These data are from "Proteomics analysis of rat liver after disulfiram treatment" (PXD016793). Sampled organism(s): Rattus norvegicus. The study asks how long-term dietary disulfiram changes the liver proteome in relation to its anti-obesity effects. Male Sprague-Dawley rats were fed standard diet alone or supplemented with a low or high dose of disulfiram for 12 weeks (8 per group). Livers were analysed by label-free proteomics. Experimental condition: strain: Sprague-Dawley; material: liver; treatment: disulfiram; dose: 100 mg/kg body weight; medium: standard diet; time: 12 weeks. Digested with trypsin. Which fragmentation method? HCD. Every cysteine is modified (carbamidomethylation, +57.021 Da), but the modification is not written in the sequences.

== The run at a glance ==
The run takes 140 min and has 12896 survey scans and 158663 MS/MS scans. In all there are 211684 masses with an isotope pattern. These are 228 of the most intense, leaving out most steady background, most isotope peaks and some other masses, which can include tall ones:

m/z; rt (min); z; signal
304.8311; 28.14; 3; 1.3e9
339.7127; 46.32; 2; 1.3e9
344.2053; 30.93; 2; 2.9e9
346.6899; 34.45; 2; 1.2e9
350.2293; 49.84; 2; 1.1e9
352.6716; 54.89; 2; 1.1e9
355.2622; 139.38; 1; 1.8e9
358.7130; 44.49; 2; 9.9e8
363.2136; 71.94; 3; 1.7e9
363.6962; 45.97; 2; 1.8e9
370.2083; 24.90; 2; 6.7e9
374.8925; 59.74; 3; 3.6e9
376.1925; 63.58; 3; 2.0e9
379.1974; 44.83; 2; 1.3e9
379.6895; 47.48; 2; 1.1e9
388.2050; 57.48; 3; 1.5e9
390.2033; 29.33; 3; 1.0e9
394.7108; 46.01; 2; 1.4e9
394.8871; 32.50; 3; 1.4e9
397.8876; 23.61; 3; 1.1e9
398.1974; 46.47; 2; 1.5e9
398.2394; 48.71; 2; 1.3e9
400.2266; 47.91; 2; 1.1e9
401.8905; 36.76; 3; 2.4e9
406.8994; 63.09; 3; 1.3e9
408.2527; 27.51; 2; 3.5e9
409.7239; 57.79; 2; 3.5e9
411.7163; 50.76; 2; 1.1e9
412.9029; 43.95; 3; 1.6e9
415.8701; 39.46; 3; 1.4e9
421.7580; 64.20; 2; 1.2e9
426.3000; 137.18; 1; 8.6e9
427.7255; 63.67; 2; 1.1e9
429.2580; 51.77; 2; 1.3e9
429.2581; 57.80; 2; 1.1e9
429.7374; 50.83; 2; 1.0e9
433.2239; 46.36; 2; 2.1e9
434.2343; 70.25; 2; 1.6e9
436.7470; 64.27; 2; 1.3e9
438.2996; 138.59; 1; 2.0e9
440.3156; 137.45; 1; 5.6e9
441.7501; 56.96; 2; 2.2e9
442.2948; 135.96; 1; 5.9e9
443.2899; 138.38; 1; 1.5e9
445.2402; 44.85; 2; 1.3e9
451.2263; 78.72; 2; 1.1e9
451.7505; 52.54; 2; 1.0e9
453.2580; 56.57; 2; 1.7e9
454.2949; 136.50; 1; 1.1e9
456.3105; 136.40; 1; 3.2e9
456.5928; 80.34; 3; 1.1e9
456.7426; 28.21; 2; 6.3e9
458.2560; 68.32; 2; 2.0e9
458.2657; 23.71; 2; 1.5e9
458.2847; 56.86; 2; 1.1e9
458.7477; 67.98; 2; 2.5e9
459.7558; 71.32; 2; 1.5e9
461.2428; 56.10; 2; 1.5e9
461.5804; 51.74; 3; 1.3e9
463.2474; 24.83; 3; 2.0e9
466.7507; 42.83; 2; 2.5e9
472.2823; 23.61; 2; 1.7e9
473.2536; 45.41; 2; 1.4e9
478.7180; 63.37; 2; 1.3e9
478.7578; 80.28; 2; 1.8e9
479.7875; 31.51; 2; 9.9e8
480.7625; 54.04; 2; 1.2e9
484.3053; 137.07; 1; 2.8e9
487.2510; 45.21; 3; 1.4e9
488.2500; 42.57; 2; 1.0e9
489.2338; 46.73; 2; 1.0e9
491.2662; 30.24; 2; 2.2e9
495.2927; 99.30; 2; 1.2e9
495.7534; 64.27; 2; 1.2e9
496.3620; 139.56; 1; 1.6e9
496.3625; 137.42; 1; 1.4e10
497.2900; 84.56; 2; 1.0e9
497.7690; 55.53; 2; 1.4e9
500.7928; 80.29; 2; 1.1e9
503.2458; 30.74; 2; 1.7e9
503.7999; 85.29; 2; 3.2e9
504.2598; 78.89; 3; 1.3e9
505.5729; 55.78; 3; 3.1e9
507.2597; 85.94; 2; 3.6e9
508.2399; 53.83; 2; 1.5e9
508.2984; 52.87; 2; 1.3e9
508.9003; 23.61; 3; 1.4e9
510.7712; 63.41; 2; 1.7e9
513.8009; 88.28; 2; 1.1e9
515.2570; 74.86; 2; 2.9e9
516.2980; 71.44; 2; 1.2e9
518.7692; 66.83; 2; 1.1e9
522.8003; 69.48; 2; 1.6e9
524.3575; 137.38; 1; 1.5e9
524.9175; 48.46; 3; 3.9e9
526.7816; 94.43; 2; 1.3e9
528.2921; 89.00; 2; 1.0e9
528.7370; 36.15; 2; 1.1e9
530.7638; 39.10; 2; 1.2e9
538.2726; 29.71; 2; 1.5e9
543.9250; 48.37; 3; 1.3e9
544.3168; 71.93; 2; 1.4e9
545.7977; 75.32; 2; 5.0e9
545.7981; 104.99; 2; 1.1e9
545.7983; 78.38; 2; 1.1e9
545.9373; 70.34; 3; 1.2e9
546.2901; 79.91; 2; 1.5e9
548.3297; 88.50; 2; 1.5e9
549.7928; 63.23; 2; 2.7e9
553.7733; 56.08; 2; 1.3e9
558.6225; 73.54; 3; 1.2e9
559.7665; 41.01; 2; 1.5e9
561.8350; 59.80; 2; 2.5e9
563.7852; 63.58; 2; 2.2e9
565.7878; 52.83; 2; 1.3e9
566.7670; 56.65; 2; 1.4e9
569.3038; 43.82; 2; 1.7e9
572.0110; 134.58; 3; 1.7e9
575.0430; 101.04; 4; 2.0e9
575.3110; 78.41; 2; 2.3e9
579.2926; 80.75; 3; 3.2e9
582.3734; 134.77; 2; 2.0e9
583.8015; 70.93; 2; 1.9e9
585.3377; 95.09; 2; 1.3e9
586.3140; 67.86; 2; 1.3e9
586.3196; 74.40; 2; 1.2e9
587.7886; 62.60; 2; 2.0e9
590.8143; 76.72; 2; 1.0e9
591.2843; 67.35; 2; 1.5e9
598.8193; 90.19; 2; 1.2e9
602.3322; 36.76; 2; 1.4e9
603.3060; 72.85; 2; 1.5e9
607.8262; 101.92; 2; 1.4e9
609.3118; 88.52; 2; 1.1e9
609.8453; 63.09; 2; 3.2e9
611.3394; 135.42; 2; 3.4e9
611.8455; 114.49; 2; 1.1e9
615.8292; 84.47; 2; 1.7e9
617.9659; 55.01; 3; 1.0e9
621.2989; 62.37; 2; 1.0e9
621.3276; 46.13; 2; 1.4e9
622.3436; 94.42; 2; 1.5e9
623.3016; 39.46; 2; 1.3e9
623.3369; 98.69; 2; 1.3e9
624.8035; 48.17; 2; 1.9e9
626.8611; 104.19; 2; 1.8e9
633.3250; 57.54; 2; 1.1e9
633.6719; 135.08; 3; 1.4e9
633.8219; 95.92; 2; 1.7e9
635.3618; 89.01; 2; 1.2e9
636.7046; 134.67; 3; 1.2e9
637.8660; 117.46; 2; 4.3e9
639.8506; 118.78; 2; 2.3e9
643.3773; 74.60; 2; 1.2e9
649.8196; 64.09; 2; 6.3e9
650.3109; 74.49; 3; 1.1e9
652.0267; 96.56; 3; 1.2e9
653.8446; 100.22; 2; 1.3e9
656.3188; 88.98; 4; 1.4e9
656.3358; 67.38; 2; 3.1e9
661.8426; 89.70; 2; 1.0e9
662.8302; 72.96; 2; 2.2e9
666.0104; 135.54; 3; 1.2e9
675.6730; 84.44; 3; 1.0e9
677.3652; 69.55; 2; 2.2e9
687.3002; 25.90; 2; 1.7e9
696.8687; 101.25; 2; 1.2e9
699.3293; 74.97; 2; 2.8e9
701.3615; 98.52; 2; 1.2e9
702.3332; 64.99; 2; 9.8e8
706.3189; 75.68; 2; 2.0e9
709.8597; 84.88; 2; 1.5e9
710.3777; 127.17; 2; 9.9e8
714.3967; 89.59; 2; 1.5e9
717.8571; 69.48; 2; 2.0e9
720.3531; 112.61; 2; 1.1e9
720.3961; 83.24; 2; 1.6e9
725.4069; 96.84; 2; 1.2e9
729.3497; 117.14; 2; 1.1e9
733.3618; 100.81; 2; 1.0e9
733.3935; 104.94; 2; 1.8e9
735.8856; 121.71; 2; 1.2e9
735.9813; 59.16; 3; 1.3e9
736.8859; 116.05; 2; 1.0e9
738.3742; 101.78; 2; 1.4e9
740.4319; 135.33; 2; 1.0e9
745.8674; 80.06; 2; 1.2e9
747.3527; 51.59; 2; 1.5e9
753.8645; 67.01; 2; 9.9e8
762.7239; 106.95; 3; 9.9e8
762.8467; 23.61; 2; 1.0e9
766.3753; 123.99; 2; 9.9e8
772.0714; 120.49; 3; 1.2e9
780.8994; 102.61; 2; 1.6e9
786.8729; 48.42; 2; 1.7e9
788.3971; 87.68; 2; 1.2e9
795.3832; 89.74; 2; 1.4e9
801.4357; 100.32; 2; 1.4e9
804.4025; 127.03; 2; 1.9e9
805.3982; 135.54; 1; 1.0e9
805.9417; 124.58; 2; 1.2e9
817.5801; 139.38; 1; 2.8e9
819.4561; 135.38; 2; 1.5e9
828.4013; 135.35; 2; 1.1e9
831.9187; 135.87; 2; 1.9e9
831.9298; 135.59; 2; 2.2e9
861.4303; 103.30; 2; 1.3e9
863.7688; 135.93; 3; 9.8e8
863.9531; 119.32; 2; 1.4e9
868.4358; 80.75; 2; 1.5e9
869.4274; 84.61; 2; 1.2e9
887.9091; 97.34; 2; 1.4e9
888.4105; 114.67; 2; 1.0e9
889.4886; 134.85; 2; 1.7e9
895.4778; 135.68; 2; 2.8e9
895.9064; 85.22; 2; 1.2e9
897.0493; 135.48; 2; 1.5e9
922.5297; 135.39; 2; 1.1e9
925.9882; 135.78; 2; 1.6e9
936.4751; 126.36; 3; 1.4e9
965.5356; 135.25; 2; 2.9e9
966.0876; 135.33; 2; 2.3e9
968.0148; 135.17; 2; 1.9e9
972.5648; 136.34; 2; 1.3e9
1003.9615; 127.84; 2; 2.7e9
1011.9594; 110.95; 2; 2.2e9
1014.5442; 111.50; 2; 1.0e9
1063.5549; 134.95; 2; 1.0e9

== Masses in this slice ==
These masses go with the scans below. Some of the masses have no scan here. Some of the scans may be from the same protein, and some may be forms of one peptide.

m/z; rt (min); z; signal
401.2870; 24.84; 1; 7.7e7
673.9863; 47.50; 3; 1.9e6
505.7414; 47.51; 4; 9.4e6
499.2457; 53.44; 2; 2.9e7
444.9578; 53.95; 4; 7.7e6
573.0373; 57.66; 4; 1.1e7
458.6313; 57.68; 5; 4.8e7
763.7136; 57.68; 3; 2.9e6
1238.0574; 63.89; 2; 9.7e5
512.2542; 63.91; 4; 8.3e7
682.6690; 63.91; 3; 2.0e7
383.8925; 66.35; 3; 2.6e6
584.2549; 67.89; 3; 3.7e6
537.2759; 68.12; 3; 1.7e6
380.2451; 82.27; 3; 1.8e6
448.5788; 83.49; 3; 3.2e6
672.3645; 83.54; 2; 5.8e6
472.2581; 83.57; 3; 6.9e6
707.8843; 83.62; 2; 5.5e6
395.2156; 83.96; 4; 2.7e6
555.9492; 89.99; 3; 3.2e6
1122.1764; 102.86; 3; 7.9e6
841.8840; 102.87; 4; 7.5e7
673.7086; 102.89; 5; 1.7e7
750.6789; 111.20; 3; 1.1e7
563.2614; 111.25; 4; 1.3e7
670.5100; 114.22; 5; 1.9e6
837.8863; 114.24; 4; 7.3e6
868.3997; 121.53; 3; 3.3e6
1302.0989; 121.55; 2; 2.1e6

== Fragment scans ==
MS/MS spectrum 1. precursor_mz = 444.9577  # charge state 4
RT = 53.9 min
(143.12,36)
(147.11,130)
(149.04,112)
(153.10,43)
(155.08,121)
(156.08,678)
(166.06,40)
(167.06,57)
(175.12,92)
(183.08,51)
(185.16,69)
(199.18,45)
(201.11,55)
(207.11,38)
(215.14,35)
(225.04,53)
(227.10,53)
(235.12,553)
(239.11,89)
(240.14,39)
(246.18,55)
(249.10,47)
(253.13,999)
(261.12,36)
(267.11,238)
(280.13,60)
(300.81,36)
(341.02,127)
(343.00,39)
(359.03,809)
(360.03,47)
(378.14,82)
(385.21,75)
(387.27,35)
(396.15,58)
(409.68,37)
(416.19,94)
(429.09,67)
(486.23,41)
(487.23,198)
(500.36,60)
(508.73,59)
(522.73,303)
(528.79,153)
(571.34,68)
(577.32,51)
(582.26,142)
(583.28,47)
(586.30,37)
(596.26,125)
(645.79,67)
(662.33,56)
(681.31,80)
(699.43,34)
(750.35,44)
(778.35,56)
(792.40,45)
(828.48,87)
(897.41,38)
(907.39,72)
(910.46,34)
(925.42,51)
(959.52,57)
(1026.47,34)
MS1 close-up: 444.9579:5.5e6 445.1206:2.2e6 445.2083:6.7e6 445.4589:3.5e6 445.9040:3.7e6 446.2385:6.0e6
Rank 1: HEEHERPEFVAYPH, 0.99
Protein: Cytochrome c oxidase subunit 6A1, mitochondrial (Cox6a1, P10818)
Marked peaks: 156.08 is y1 +H, 253.13 is y2 +P, 416.19 is y3 +Y, 487.23 is y4 +A, 586.30 is y5 +V, 267.11 is b2 +HE, 396.15 is b3 +E, 409.68 is b6^2 +HER, 522.73 is b8^2 +PE, 596.26 is b9^2 +F, 645.79 is b10^2 +V, 681.31 is b11^2 +A, 235.12 is y2-18, 249.10 is b2-18, 378.14 is b3-18, 239.11 is a2, 227.10 is int(PE), 261.12 is int(YP)

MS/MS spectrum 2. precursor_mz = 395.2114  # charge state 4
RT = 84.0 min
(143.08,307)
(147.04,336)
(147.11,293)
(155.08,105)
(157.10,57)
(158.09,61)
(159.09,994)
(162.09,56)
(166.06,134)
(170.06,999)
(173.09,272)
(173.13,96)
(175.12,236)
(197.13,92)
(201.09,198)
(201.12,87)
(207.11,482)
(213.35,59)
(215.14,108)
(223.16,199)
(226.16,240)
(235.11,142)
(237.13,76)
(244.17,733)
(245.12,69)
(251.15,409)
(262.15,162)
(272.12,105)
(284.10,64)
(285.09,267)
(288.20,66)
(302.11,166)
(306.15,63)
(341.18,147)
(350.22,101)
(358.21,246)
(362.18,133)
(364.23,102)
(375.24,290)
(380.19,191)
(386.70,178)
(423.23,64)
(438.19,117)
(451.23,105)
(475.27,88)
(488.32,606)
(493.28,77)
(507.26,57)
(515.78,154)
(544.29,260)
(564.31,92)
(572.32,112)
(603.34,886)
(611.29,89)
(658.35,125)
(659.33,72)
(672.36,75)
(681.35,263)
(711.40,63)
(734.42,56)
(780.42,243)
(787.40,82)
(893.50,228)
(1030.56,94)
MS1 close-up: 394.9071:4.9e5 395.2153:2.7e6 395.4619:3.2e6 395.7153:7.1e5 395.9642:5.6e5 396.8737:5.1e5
Rank 1: YAAELHLVHWNPK, 0.99
Protein: Carbonic anhydrase 3 (Ca3, P14141)
Marked peaks: 147.11 is y1 +K, 244.17 is y2 +P, 358.21 is y3 +N, 544.29 is y4 +W, 681.35 is y5 +H, 341.18 is y5^2, 780.42 is y6 +V, 893.50 is y7 +L, 1030.56 is y8 +H, 515.78 is y8^2, 572.32 is y9^2 +L, 672.36 is y11^2 +AE, 235.11 is b2 +YA, 306.15 is b3 +A, 226.16 is y2-18, 659.33 is b11-17^2, 207.11 is a2, 272.12 is int(AAE), 350.22 is int(HLV), 362.18 is int(ELH-18), 364.23 is int(LHL), 380.19 is int(ELH), 438.19 is int(HWN), 451.23 is int(AELH), 493.28 is int(ELHL), 159.09 is imm. W

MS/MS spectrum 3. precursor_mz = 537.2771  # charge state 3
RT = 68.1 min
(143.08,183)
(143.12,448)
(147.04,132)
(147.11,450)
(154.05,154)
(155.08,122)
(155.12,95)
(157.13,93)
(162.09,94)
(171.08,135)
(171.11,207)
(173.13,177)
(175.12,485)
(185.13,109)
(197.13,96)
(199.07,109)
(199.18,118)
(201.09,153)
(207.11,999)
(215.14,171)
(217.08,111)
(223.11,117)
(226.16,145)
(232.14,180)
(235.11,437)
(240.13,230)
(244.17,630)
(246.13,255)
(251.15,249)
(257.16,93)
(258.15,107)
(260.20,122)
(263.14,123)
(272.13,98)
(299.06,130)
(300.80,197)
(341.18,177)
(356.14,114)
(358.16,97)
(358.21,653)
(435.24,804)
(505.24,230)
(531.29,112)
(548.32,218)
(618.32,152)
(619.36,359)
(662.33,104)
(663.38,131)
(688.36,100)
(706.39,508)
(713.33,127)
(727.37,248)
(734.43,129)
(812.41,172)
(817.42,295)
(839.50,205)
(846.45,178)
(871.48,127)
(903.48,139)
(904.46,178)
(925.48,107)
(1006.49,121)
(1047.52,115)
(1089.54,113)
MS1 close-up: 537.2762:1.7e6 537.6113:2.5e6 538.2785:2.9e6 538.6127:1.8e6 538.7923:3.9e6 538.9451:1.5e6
Compared with scan 2, the neutral mass is about 31.99 Da heavier. Recurring here: that scan's b2, y1, y2 and y3. Shifted by that mass, divided by the ion's charge: scan 2's y5 to 713.33, y6 to 812.41, y7 to 925.48, y11^2 to 688.36.
Rank 1: YAAELHLVHW(diox)NPK, 0.90
Protein: Carbonic anhydrase 3 (Ca3, P14141)
Marked peaks: 147.11 is y1 +K, 244.17 is y2 +P, 358.21 is y3 +N, 713.33 is y5 +HW(diox), 812.41 is y6 +V, 925.48 is y7 +L, 688.36 is y11^2, 235.11 is b2 +YA, 226.16 is y2-18, 341.18 is y3-17, 207.11 is a2, 272.13 is int(AAE)

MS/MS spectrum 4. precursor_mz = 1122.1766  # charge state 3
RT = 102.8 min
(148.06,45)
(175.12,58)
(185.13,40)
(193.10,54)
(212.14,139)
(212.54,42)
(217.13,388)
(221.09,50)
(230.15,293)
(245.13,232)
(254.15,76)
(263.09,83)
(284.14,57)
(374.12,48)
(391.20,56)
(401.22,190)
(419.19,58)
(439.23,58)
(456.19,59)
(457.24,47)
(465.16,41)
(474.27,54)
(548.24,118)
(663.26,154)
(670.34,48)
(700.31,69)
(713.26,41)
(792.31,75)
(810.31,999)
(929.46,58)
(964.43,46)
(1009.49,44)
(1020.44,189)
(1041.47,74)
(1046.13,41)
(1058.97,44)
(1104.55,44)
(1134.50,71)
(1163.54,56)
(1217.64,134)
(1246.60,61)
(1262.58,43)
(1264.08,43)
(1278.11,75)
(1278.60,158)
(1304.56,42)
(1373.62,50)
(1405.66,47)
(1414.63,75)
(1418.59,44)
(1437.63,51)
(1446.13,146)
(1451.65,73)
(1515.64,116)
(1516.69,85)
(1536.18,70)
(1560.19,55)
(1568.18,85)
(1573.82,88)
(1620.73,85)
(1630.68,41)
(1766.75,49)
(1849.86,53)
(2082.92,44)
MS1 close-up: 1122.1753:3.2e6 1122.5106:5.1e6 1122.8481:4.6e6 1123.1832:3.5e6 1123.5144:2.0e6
Rank 1: TKPFPWGDGNHTLFHNPHM(ox)NPLPTGYEDE, 0.99
Protein: Cytochrome c oxidase subunit 6A1, mitochondrial (Cox6a1, P10818)
Marked peaks: 148.06 is y1 +E, 263.09 is y2 +D, 713.26 is y6, 810.31 is y7 +P, 1020.44 is y9 +PL, 1134.50 is y10 +N, 1418.59 is y12 +HM(ox), 1515.64 is y13 +P, 1766.75 is y15 +HN, 1304.56 is y23^2, 1446.13 is y25^2 +PW, 1568.18 is y27^2 +PF, 230.15 is b2 +TK, 474.27 is b4 +PF, 929.46 is b8, 1849.86 is b16, 1278.11 is b22^2, 1405.66 is b25^2 +PTG, 374.12 is y3-18, 792.31 is y7-18, 1437.63 is y25-17^2, 1536.18 is y27-64^2, 212.14 is b2-18, 457.24 is b4-17, 193.10 is int(GY-28), 217.13 is int(PF-28), 221.09 is int(GY), 245.13 is int(PF), 284.14 is int(PW), 419.19 is int(PTGY), 456.19 is int(PWGD), 465.16 is int(GYED), 548.24 is int(PTGYE), 663.26 is int(PTGYED), 700.31 is int(PFPWGD), 1278.60 is b22^2 13C

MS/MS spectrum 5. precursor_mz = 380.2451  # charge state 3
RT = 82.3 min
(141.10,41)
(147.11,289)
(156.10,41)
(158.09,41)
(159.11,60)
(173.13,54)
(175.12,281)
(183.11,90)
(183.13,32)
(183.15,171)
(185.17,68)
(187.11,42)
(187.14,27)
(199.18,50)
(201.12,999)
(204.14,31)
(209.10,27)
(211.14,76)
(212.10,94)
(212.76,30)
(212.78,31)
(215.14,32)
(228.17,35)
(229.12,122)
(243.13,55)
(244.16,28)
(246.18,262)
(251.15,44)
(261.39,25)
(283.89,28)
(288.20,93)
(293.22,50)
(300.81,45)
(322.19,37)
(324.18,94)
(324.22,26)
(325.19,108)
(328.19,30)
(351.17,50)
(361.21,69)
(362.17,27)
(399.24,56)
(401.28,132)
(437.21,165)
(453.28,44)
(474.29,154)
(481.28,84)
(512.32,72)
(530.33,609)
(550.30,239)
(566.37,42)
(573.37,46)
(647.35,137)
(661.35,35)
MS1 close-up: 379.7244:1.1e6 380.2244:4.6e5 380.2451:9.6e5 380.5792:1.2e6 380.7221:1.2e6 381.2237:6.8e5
Rank 1: LKPNLVLDVK, 0.99
Protein: Crystallin beta-gamma domain containing 1 (Crybg1, D3ZD79)
Marked peaks: 147.11 is y1 +K, 246.18 is y2 +V, 361.21 is y3 +D, 474.29 is y4 +L, 573.37 is y5 +V, 453.28 is b4, 566.37 is b5 +L, 228.17 is y2-18

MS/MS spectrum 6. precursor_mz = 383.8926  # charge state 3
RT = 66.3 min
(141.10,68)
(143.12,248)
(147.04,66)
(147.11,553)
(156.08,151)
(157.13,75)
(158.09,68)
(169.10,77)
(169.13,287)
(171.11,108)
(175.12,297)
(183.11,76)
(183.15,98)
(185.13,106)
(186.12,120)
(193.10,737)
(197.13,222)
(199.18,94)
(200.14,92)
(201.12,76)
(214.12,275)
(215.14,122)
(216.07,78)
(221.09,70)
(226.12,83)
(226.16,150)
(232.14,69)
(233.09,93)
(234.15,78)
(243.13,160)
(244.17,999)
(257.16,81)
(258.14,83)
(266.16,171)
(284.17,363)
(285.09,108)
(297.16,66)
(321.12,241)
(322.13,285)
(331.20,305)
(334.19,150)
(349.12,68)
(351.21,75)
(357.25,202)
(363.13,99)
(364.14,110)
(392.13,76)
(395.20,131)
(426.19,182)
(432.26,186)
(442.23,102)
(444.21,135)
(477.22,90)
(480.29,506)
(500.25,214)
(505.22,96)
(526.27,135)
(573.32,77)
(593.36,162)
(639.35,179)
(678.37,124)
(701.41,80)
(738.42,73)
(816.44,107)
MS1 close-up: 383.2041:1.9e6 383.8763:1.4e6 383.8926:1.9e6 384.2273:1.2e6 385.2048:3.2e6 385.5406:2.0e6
Rank 1: LENSIIPVHK, 0.85; else something else, 0.15
Protein: Exocyst complex component 7 (Exoc7, O54922)
Marked peaks: 147.11 is y1 +K, 284.17 is y2 +H, 480.29 is y4 +PV, 243.13 is b2 +LE, 444.21 is b4 +NS, 266.16 is y2-18, 426.19 is b4-18, 215.14 is a2

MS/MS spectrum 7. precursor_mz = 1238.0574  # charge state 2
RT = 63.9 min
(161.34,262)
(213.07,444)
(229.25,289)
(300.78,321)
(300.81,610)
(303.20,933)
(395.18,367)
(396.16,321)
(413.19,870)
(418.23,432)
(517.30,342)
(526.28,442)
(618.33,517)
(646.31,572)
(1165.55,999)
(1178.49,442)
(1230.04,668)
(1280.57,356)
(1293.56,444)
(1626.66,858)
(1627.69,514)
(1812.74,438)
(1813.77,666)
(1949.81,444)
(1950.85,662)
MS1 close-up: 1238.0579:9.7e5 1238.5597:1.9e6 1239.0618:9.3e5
Rank 1: QFHLHWGSSDDHGSEHTVDGVK, 0.90
Protein: Carbonic anhydrase 3 (Ca3, P14141)
Marked peaks: 303.20 is y3 +GVK, 418.23 is y4 +D, 517.30 is y5 +V, 618.33 is y6 +T, 1165.55 is y11, 1280.57 is y12 +D, 1949.81 is y18, 413.19 is b3 +QFH, 526.28 is b4 +L, 395.18 is b3-18, 396.16 is b3-17, 646.31 is b5-17, 1178.49 is b10-17

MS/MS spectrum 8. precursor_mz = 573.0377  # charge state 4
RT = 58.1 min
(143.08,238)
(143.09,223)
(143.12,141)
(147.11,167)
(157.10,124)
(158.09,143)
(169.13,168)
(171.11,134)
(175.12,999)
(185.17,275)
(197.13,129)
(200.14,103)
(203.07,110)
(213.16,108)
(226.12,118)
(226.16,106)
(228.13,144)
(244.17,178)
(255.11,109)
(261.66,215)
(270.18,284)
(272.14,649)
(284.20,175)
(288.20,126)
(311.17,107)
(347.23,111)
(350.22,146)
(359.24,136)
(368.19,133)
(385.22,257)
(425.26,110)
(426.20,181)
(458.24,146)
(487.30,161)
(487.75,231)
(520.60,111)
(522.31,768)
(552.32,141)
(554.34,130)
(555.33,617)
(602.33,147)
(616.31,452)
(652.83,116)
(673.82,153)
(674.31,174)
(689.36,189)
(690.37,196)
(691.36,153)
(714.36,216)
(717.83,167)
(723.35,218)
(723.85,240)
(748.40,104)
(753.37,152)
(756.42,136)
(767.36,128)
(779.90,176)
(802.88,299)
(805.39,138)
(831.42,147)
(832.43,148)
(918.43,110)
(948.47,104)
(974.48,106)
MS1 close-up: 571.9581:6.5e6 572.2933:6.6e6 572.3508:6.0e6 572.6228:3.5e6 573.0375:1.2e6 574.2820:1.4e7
Rank 1: SRHEEHERPEFVAYPHLR, 0.90
Protein: Cytochrome c oxidase subunit 6A1, mitochondrial (Cox6a1, P10818)
Marked peaks: 175.12 is y1 +R, 288.20 is y2 +L, 425.26 is y3 +H, 522.31 is y4 +P, 261.66 is y4^2, 756.42 is y6 +AY, 717.83 is b11^2, 767.36 is b12^2 +V, 802.88 is b13^2 +A, 158.09 is y1-17, 748.40 is y12-18^2

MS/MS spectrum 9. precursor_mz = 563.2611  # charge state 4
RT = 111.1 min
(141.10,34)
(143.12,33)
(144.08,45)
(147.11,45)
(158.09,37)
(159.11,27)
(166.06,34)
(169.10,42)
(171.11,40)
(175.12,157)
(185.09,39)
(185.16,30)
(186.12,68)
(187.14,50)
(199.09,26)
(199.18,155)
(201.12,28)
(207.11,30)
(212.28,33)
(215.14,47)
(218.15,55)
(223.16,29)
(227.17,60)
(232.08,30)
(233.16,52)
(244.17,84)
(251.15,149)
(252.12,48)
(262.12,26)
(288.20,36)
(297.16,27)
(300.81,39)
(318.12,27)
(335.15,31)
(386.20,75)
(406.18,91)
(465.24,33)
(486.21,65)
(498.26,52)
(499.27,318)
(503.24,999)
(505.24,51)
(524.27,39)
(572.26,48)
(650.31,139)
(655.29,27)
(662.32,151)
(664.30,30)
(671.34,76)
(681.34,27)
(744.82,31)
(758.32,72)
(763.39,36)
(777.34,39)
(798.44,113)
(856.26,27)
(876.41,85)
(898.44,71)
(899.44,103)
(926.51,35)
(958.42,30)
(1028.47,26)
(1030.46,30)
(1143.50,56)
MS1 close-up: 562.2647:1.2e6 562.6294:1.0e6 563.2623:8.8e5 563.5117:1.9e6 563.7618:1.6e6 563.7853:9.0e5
Rank 1: GKEAPFNHFDPSCLFPACR, 0.99
Protein: Carbonic anhydrase 3 (Ca3, P14141)
Marked peaks: 175.12 is y1 +R, 335.15 is y2 +C, 406.18 is y3 +A, 503.24 is y4 +P, 252.12 is y4^2, 650.31 is y5 +F, 763.39 is y6 +L, 186.12 is b2 +GK, 386.20 is b4 +EA, 572.26 is b10^2, 664.30 is b12^2 +PS, 158.09 is y1-17, 318.12 is y2-17, 486.21 is y4-17, 169.10 is b2-17, 297.16 is b3-18, 185.09 is b4-17^2, 465.24 is b5-18, 655.29 is b12-18^2, 232.08 is int(AC), 262.12 is int(FN)

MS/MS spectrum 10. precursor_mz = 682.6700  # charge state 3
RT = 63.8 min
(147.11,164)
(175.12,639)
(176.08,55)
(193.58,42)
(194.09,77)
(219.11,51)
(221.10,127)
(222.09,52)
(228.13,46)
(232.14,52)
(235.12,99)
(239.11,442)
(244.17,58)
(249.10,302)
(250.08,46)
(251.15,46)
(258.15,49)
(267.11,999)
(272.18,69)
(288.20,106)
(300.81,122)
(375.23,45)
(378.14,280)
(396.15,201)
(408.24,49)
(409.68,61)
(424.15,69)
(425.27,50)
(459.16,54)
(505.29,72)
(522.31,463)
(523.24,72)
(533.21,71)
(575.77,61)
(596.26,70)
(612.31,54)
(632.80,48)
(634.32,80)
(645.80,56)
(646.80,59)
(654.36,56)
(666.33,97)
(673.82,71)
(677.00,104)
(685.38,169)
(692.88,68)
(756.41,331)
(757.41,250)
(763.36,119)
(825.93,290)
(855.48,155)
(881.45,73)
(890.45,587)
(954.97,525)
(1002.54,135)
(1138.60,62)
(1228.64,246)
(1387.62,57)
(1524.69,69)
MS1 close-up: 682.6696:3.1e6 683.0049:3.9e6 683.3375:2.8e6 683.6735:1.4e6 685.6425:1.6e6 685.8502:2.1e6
Relative to scan 8, the neutral mass is about 243.13 Da lighter. Recurring here: that scan's y1, y2, y3, y4 and y6. Shifted by that mass, divided by the ion's charge: that scan's b11^2 to 596.26 (b9^2 here), b12^2 to 645.80 (b10^2 here).
Rank 1: HEEHERPEFVAYPHLR, 0.99
Protein: Cytochrome c oxidase subunit 6A1, mitochondrial (Cox6a1, P10818)
Marked peaks: 175.12 is y1 +R, 288.20 is y2 +L, 425.27 is y3 +H, 522.31 is y4 +P, 685.38 is y5 +Y, 756.41 is y6 +A, 855.48 is y7 +V, 1002.54 is y8 +F, 1228.64 is y10 +PE, 692.88 is y11^2 +R, 757.41 is y12^2 +E, 825.93 is y13^2 +H, 890.45 is y14^2 +E, 954.97 is y15^2 +E, 267.11 is b2 +HE, 396.15 is b3 +E, 533.21 is b4 +H, 409.68 is b6^2 +ER, 596.26 is b9^2 +PEF, 645.80 is b10^2 +V, 1524.69 is b12 +AY, 408.24 is y3-17, 505.29 is y4-17, 881.45 is y14-18^2, 249.10 is b2-18, 378.14 is b3-18, 239.11 is a2, 677.00 is parent-17^3, 235.12 is int(PH), 251.15 is int(HL)

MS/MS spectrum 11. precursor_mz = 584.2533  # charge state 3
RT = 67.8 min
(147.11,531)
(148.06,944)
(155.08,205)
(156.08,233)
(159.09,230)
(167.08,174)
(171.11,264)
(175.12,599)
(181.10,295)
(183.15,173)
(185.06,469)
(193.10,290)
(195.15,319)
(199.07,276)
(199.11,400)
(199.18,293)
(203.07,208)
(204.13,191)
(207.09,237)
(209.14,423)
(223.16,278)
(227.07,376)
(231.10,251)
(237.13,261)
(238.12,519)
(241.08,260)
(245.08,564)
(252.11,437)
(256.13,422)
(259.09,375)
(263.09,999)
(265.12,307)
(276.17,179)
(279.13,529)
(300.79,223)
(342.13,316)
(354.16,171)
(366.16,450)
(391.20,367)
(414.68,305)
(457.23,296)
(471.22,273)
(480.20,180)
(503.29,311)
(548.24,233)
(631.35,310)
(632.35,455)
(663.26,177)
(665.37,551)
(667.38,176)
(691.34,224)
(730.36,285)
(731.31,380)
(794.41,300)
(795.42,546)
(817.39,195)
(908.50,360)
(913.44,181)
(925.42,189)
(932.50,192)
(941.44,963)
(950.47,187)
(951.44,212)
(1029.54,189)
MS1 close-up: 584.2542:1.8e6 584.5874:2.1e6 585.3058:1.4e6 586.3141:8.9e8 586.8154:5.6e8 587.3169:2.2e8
Against scan 4, the neutral mass is about 1613.77 Da lighter. Shared peaks include scan 4's y1 and y2. Shifted by that mass, divided by the ion's charge: scan 4's b22^2 to 471.22 (b8^2 here).
Rank 1: HNPHMNPLPTGYEDE, 0.90
Protein: Cytochrome c oxidase subunit 6A1, mitochondrial (Cox6a1, P10818)
Marked peaks: 148.06 is y1 +E, 263.09 is y2 +D, 252.11 is b2 +HN, 731.31 is b6, 366.16 is b6^2, 414.68 is b7^2 +P, 941.44 is b8 +L, 471.22 is b8^2, 245.08 is y2-18, 238.12 is int(PTG-18), 256.13 is int(PTG), 663.26 is int(PTGYED)

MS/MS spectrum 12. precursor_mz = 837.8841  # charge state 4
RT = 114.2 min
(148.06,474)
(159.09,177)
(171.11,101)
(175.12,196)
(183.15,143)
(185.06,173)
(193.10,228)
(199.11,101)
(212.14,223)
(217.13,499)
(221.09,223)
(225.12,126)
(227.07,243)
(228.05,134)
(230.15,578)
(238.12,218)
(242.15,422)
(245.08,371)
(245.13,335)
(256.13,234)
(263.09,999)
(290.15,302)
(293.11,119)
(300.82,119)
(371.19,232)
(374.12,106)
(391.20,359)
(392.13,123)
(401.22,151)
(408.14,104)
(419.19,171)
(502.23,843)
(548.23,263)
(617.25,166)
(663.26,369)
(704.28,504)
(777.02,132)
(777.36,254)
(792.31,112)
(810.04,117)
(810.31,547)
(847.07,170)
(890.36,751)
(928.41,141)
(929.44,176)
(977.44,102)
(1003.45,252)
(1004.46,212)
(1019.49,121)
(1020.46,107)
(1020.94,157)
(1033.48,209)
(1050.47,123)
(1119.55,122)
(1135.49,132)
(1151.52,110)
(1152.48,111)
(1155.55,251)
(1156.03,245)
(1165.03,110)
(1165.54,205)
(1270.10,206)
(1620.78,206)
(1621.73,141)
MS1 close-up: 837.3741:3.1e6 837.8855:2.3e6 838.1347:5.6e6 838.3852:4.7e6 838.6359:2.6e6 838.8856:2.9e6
Against scan 4, the neutral mass is about 16.00 Da lighter. Shared peaks include that scan's b2, b8, y1, y2, y7 and y9. Shifted by that mass, divided by the ion's charge: that scan's b22^2 to 1270.10.
Rank 1: TKPFPWGDGNHTLFHNPHMNPLPTGYEDE, 0.90
Protein: Cytochrome c oxidase subunit 6A1, mitochondrial (Cox6a1, P10818)
Marked peaks: 148.06 is y1 +E, 263.09 is y2 +D, 392.13 is y3 +E, 810.31 is y7, 1020.46 is y9 +PL, 230.15 is b2 +TK, 929.44 is b8, 1165.03 is b20^2, 777.02 is b20^3, 1270.10 is b22^2 +PL, 847.07 is b22^3, 245.08 is y2-18, 374.12 is y3-18, 792.31 is y7-18, 212.14 is b2-18, 1033.48 is b18-18^2, 1156.03 is b20-18^2, 238.12 is int(PTG-18), 256.13 is int(PTG), 408.14 is int(YED), 419.19 is int(PTGY), 548.23 is int(PTGYE), 663.26 is int(PTGYED), 159.09 is imm. W, 777.36 is b20^3 13C, 1165.54 is b20^2 13C
Probably mixed in: LQEVPHEGPMCDLLWSDPDDR (3+), giving 175.12 is y1, 242.15 is b2, 290.15 is y2, 371.19 is b3, 502.23 is y4, 617.25 is y5, 704.28 is y6, 890.36 is y7, 1003.45 is y8

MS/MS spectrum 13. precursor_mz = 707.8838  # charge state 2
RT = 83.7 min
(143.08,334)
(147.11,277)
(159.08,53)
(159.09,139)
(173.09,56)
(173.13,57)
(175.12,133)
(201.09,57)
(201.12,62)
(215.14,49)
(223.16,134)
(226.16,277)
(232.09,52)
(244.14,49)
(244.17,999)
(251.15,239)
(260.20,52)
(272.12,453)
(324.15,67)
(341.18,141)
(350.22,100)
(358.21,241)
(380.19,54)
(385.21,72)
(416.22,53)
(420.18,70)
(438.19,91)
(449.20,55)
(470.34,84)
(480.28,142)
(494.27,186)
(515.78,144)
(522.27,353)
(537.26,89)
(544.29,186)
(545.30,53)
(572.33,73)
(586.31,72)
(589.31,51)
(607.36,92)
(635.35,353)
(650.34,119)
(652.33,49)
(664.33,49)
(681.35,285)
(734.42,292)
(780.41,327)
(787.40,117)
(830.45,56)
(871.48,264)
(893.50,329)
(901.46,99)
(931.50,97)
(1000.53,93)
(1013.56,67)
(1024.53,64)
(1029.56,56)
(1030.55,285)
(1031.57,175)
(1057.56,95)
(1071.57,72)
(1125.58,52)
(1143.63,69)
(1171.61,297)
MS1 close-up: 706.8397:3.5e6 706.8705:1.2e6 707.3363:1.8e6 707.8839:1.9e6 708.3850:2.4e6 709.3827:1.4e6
Compared with scan 2, this peptide measures about 163.06 Da lighter. The peaks in common include scan 2's y3, y4, y5, y6, y7, y8, y8^2 and y9^2. Shifted by that mass: that scan's b3 to 143.08 (b2 here).
Rank 1: AAELHLVHWNPK, 0.99
Protein: Carbonic anhydrase 3 (Ca3, P14141)
Marked peaks: 147.11 is y1 +K, 244.17 is y2 +P, 358.21 is y3 +N, 544.29 is y4 +W, 681.35 is y5 +H, 780.41 is y6 +V, 893.50 is y7 +L, 1030.55 is y8 +H, 515.78 is y8^2, 1143.63 is y9 +L, 572.33 is y9^2, 143.08 is b2 +AA, 272.12 is b3 +E, 385.21 is b4 +L, 522.27 is b5 +H, 635.35 is b6 +L, 734.42 is b7 +V, 871.48 is b8 +H, 1057.56 is b9 +W, 1171.61 is b10 +N, 586.31 is b10^2, 226.16 is y2-18, 341.18 is y3-17, 664.33 is y5-17, 494.27 is a5, 607.36 is a6, 1029.56 is a9, 173.09 is int(AE-28), 201.09 is int(AE), 223.16 is int(LH-28), 251.15 is int(LH), 324.15 is int(HW), 350.22 is int(HLV), 380.19 is int(ELH), 438.19 is int(HWN), 537.26 is int(VHWN), 159.09 is imm. W

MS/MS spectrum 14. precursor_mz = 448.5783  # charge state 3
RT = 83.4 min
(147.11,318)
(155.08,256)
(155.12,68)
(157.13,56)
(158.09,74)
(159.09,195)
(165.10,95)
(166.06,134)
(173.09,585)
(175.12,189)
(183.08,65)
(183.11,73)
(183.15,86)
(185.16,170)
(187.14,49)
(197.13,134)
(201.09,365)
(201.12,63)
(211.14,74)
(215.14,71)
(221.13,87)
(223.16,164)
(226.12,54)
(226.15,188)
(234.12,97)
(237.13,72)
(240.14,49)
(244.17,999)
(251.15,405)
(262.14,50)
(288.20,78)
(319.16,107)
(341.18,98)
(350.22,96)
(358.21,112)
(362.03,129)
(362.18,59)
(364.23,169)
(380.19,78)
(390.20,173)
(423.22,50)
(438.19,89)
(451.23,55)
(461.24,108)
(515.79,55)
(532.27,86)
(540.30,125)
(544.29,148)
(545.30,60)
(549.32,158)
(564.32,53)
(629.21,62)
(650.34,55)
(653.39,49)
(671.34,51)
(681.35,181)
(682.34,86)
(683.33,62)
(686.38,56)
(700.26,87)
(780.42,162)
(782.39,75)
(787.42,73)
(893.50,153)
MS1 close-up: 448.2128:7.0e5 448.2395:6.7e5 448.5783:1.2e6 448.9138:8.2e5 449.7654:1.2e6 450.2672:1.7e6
Against scan 13, this peptide measures about 71.04 Da lighter. Recurring here: scan 13's y1, y2, y3, y4, y5, y6, y7 and y8^2. Shifted by that mass: that scan's b3 to 201.09 (b2 here), b5 to 451.23 (b4 here), b6 to 564.32 (b5 here).
Rank 1: AELHLVHWNPK, 0.99
Protein: Carbonic anhydrase 3 (Ca3, P14141)
Marked peaks: 147.11 is y1 +K, 244.17 is y2 +P, 358.21 is y3 +N, 544.29 is y4 +W, 681.35 is y5 +H, 341.18 is y5^2, 780.42 is y6 +V, 893.50 is y7 +L, 515.79 is y8^2 +H, 201.09 is b2 +AE, 451.23 is b4 +LH, 226.12 is b4^2, 564.32 is b5 +L, 226.15 is y2-18, 183.08 is b2-18, 173.09 is a2, 223.16 is int(LH-28), 251.15 is int(LH), 350.22 is int(HLV), 362.18 is int(ELH-18), 364.23 is int(LHL), 380.19 is int(ELH), 423.22 is int(VHW), 438.19 is int(HWN), 159.09 is imm. W

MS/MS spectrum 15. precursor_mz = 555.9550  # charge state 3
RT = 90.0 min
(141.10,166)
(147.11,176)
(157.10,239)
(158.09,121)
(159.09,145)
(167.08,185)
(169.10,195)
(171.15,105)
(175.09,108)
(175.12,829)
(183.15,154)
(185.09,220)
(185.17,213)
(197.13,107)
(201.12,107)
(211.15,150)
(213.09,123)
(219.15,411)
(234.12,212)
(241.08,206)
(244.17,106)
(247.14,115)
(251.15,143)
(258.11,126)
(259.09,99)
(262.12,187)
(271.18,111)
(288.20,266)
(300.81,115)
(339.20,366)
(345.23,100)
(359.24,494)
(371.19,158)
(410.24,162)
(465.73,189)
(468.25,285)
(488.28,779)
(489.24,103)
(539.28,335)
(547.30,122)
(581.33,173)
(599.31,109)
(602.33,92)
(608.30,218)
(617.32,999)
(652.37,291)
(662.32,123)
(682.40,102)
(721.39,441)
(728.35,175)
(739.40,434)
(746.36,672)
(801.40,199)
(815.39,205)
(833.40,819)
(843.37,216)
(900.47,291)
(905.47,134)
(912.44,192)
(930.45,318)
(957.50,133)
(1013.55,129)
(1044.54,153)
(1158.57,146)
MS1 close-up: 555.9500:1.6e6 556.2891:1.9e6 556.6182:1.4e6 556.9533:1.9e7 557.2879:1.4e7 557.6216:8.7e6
Rank 1: VFNFNSSSTSHLGLR, 0.75; else something else, 0.25
Protein: Crystallin beta-gamma domain containing 1 (Crybg1, D3ZD79), if the peptide is right
Marked peaks: 175.12 is y1 +R, 288.20 is y2 +L, 345.23 is y3 +G, 682.40 is y6 +SHL, 957.50 is y9 +SST, 1044.54 is y10 +S, 1158.57 is y11 +N, 247.14 is b2 +VF, 746.36 is b14^2, 158.09 is y1-17, 271.18 is y2-17, 219.15 is a2
Probably mixed in: APLQELSPSEEEALR (3+), giving 169.10 is b2, 359.24 is y3, 410.24 is b4, 488.28 is y4, 539.28 is b5, 617.32 is y5, 652.37 is b6, 739.40 is b7, 833.40 is y7, 930.45 is y8

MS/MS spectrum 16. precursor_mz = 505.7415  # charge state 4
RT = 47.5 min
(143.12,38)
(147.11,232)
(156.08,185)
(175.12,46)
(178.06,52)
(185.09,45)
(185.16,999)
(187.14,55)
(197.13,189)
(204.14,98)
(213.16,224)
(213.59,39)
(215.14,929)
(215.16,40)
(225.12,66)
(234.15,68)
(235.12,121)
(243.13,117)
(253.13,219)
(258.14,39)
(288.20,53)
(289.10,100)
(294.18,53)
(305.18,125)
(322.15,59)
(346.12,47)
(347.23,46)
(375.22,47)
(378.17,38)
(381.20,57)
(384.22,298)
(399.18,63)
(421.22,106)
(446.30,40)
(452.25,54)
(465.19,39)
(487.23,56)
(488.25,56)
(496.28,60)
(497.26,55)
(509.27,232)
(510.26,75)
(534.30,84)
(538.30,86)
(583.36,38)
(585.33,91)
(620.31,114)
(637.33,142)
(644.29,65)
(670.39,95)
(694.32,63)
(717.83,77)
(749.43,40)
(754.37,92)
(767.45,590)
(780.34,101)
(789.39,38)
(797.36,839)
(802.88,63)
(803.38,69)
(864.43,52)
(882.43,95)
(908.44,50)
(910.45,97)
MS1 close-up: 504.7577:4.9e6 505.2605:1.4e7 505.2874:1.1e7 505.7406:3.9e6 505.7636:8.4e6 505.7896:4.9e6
Compared with scan 1, this peptide measures about 243.14 Da heavier. Shared peaks include scan 1's y1, y2 and y4. Shifted by that mass, divided by the ion's charge: scan 1's b8^2 to 644.29 (b10^2 here), b9^2 to 717.83 (b11^2 here), b11^2 to 802.88 (b13^2 here).
Rank 1: SRHEEHERPEFVAYPH, 0.90
Protein: Cytochrome c oxidase subunit 6A1, mitochondrial (Cox6a1, P10818)
Marked peaks: 156.08 is y1 +H, 253.13 is y2 +P, 487.23 is y4 +AY, 381.20 is b3 +SRH, 644.29 is b10^2, 717.83 is b11^2 +F, 802.88 is b13^2 +VA, 235.12 is y2-18, 803.38 is b13^2 13C

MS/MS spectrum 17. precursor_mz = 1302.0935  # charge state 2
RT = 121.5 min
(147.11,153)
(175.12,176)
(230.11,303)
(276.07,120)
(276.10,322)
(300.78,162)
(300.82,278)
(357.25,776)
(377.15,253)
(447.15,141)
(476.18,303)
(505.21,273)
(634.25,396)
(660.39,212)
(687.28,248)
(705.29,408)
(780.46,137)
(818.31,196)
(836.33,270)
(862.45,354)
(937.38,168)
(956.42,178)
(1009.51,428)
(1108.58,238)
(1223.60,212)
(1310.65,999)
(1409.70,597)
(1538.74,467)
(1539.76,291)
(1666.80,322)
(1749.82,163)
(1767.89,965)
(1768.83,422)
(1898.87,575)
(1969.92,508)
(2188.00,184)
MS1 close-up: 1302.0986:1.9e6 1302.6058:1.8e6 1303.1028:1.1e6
Rank 1: TQM(ox)QEAMTQEVSDVFSDTTTPIK, 0.99
Protein: Vinculin (Vcl, P85972)
Marked peaks: 147.11 is y1 +K, 357.25 is y3 +PI, 660.39 is y6 +TTT, 862.45 is y8 +SD, 1009.51 is y9 +F, 1108.58 is y10 +V, 1223.60 is y11 +D, 1310.65 is y12 +S, 1409.70 is y13 +V, 1538.74 is y14 +E, 1666.80 is y15 +Q, 1767.89 is y16 +T, 1969.92 is y18 +AM, 230.11 is b2 +TQ, 377.15 is b3 +M(ox), 505.21 is b4 +Q, 634.25 is b5 +E, 705.29 is b6 +A, 836.33 is b7 +M, 937.38 is b8 +T, 1749.82 is y16-18, 687.28 is b6-18, 818.31 is b7-18, 276.10 is int(QM(ox)), 476.18 is int(M(ox)QEA)

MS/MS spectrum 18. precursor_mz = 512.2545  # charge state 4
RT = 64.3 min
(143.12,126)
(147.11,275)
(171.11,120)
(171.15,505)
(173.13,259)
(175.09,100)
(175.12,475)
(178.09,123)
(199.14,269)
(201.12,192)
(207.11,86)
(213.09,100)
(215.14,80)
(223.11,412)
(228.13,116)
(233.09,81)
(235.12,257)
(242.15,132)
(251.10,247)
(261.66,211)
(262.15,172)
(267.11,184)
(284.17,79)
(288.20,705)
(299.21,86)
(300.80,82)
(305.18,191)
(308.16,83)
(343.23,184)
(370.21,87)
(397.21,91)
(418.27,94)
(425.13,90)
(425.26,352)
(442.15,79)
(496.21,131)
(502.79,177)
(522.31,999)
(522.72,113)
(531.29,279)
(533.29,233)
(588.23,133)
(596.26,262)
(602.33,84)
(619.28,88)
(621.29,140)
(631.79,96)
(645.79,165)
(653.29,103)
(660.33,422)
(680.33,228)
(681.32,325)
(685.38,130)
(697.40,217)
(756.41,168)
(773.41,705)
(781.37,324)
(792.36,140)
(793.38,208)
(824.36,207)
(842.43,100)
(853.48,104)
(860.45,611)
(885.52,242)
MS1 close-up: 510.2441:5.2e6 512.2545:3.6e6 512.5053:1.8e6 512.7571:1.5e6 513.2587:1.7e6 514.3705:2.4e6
The same neutral mass as scan 10, in a different charge state and at about the same time. Shared peaks include scan 10's b9^2, b10^2, y1, y2, y3, y4, y5 and y6.
Rank 1: HEEHERPEFVAYPHLR, 0.99
Protein: Cytochrome c oxidase subunit 6A1, mitochondrial (Cox6a1, P10818)
Marked peaks: 175.12 is y1 +R, 288.20 is y2 +L, 425.26 is y3 +H, 522.31 is y4 +P, 261.66 is y4^2, 685.38 is y5 +Y, 756.41 is y6 +A, 267.11 is b2 +HE, 522.72 is b8^2, 596.26 is b9^2 +F, 645.79 is b10^2 +V, 681.32 is b11^2 +A

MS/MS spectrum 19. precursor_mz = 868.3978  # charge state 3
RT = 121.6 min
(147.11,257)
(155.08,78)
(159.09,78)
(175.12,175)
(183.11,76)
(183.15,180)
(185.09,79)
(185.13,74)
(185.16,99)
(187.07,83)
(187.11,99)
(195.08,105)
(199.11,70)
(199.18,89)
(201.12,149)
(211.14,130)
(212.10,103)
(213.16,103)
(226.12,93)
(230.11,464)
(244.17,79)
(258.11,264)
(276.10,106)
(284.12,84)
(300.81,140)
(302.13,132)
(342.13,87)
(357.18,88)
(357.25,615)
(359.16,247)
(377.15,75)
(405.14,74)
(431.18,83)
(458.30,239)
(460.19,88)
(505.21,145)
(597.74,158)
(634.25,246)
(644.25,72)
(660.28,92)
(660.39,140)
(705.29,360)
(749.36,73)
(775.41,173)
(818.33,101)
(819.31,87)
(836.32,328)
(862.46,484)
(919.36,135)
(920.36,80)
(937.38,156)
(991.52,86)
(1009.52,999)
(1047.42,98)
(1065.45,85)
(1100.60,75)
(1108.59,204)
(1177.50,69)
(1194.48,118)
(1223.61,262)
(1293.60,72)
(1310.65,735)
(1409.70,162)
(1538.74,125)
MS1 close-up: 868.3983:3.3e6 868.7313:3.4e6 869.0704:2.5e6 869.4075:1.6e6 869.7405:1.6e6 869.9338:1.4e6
The same neutral mass as scan 17, in a different charge state and at about the same time. Shared peaks include that scan's y6, y8, y9, y10, y11, y12, y13 and y14.
Rank 1: TQM(ox)QEAMTQEVSDVFSDTTTPIK, 0.99
Protein: Vinculin (Vcl, P85972)
Marked peaks: 147.11 is y1 +K, 357.25 is y3 +PI, 458.30 is y4 +T, 660.39 is y6 +TT, 775.41 is y7 +D, 862.46 is y8 +S, 1009.52 is y9 +F, 1108.59 is y10 +V, 1223.61 is y11 +D, 1310.65 is y12 +S, 1409.70 is y13 +V, 1538.74 is y14 +E, 230.11 is b2 +TQ, 377.15 is b3 +M(ox), 505.21 is b4 +Q, 634.25 is b5 +E, 705.29 is b6 +A, 836.32 is b7 +M, 937.38 is b8 +T, 1065.45 is b9 +Q, 1194.48 is b10 +E, 991.52 is y9-18, 1293.60 is y12-17, 212.10 is b2-18, 818.33 is b7-18, 819.31 is b7-17, 919.36 is b8-18, 920.36 is b8-17, 1047.42 is b9-18, 183.15 is int(PI-28), 187.11 is int(VS), 199.11 is int(TP), 211.14 is int(PI), 258.11 is int(QE), 276.10 is int(QM(ox)), 284.12 is int(VSD-18), 302.13 is int(VSD), 357.18 is int(QEV), 359.16 is int(TQE), 405.14 is int(M(ox)QE), 431.18 is int(EVSD), 460.19 is int(QEAM)

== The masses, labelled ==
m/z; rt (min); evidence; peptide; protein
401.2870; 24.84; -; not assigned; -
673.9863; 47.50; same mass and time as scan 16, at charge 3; SRHEEHERPEFVAYPH; Cox6a1
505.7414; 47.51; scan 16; SRHEEHERPEFVAYPH; Cox6a1
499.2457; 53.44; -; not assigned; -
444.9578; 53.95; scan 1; HEEHERPEFVAYPH; Cox6a1
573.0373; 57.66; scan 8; SRHEEHERPEFVAYPHLR; Cox6a1
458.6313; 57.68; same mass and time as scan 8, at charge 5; SRHEEHERPEFVAYPHLR; Cox6a1
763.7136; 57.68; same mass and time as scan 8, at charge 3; SRHEEHERPEFVAYPHLR; Cox6a1
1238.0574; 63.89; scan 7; QFHLHWGSSDDHGSEHTVDGVK; Ca3
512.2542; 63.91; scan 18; HEEHERPEFVAYPHLR; Cox6a1
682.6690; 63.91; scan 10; HEEHERPEFVAYPHLR; Cox6a1
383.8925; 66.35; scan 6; LENSIIPVHK; Exoc7
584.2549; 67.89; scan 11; HNPHMNPLPTGYEDE; Cox6a1
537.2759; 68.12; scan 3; YAAELHLVHW(diox)NPK; Ca3
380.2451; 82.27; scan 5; LKPNLVLDVK; Crybg1
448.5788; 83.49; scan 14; AELHLVHWNPK; Ca3
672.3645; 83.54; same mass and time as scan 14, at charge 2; AELHLVHWNPK; Ca3
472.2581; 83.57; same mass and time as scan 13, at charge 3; AAELHLVHWNPK; Ca3
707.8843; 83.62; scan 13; AAELHLVHWNPK; Ca3
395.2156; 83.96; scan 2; YAAELHLVHWNPK; Ca3
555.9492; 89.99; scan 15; VFNFNSSSTSHLGLR (uncertain); Crybg1, if the peptide is right
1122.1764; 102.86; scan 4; TKPFPWGDGNHTLFHNPHM(ox)NPLPTGYEDE; Cox6a1
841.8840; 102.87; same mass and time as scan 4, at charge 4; TKPFPWGDGNHTLFHNPHM(ox)NPLPTGYEDE; Cox6a1
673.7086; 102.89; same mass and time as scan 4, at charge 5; TKPFPWGDGNHTLFHNPHM(ox)NPLPTGYEDE; Cox6a1
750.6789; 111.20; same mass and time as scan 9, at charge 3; GKEAPFNHFDPSCLFPACR; Ca3
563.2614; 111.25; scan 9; GKEAPFNHFDPSCLFPACR; Ca3
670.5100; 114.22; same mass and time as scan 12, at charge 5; TKPFPWGDGNHTLFHNPHMNPLPTGYEDE; Cox6a1
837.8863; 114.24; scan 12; TKPFPWGDGNHTLFHNPHMNPLPTGYEDE; Cox6a1
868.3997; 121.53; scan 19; TQM(ox)QEAMTQEVSDVFSDTTTPIK; Vcl
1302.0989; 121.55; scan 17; TQM(ox)QEAMTQEVSDVFSDTTTPIK; Vcl

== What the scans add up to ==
- Scans 1, 4, 8, 10, 11, 12, 16 and 18: 6 peptides of Cytochrome c oxidase subunit 6A1, mitochondrial (Cox6a1, P10818). These scans cover residues 63-80 and 83-111 of its 111 residues.
- Scans 2, 3, 7, 9, 13 and 14: 5 peptides of Carbonic anhydrase 3 (Ca3, P14141). These scans cover residues 92-126 and 170-188 of its 260 residues.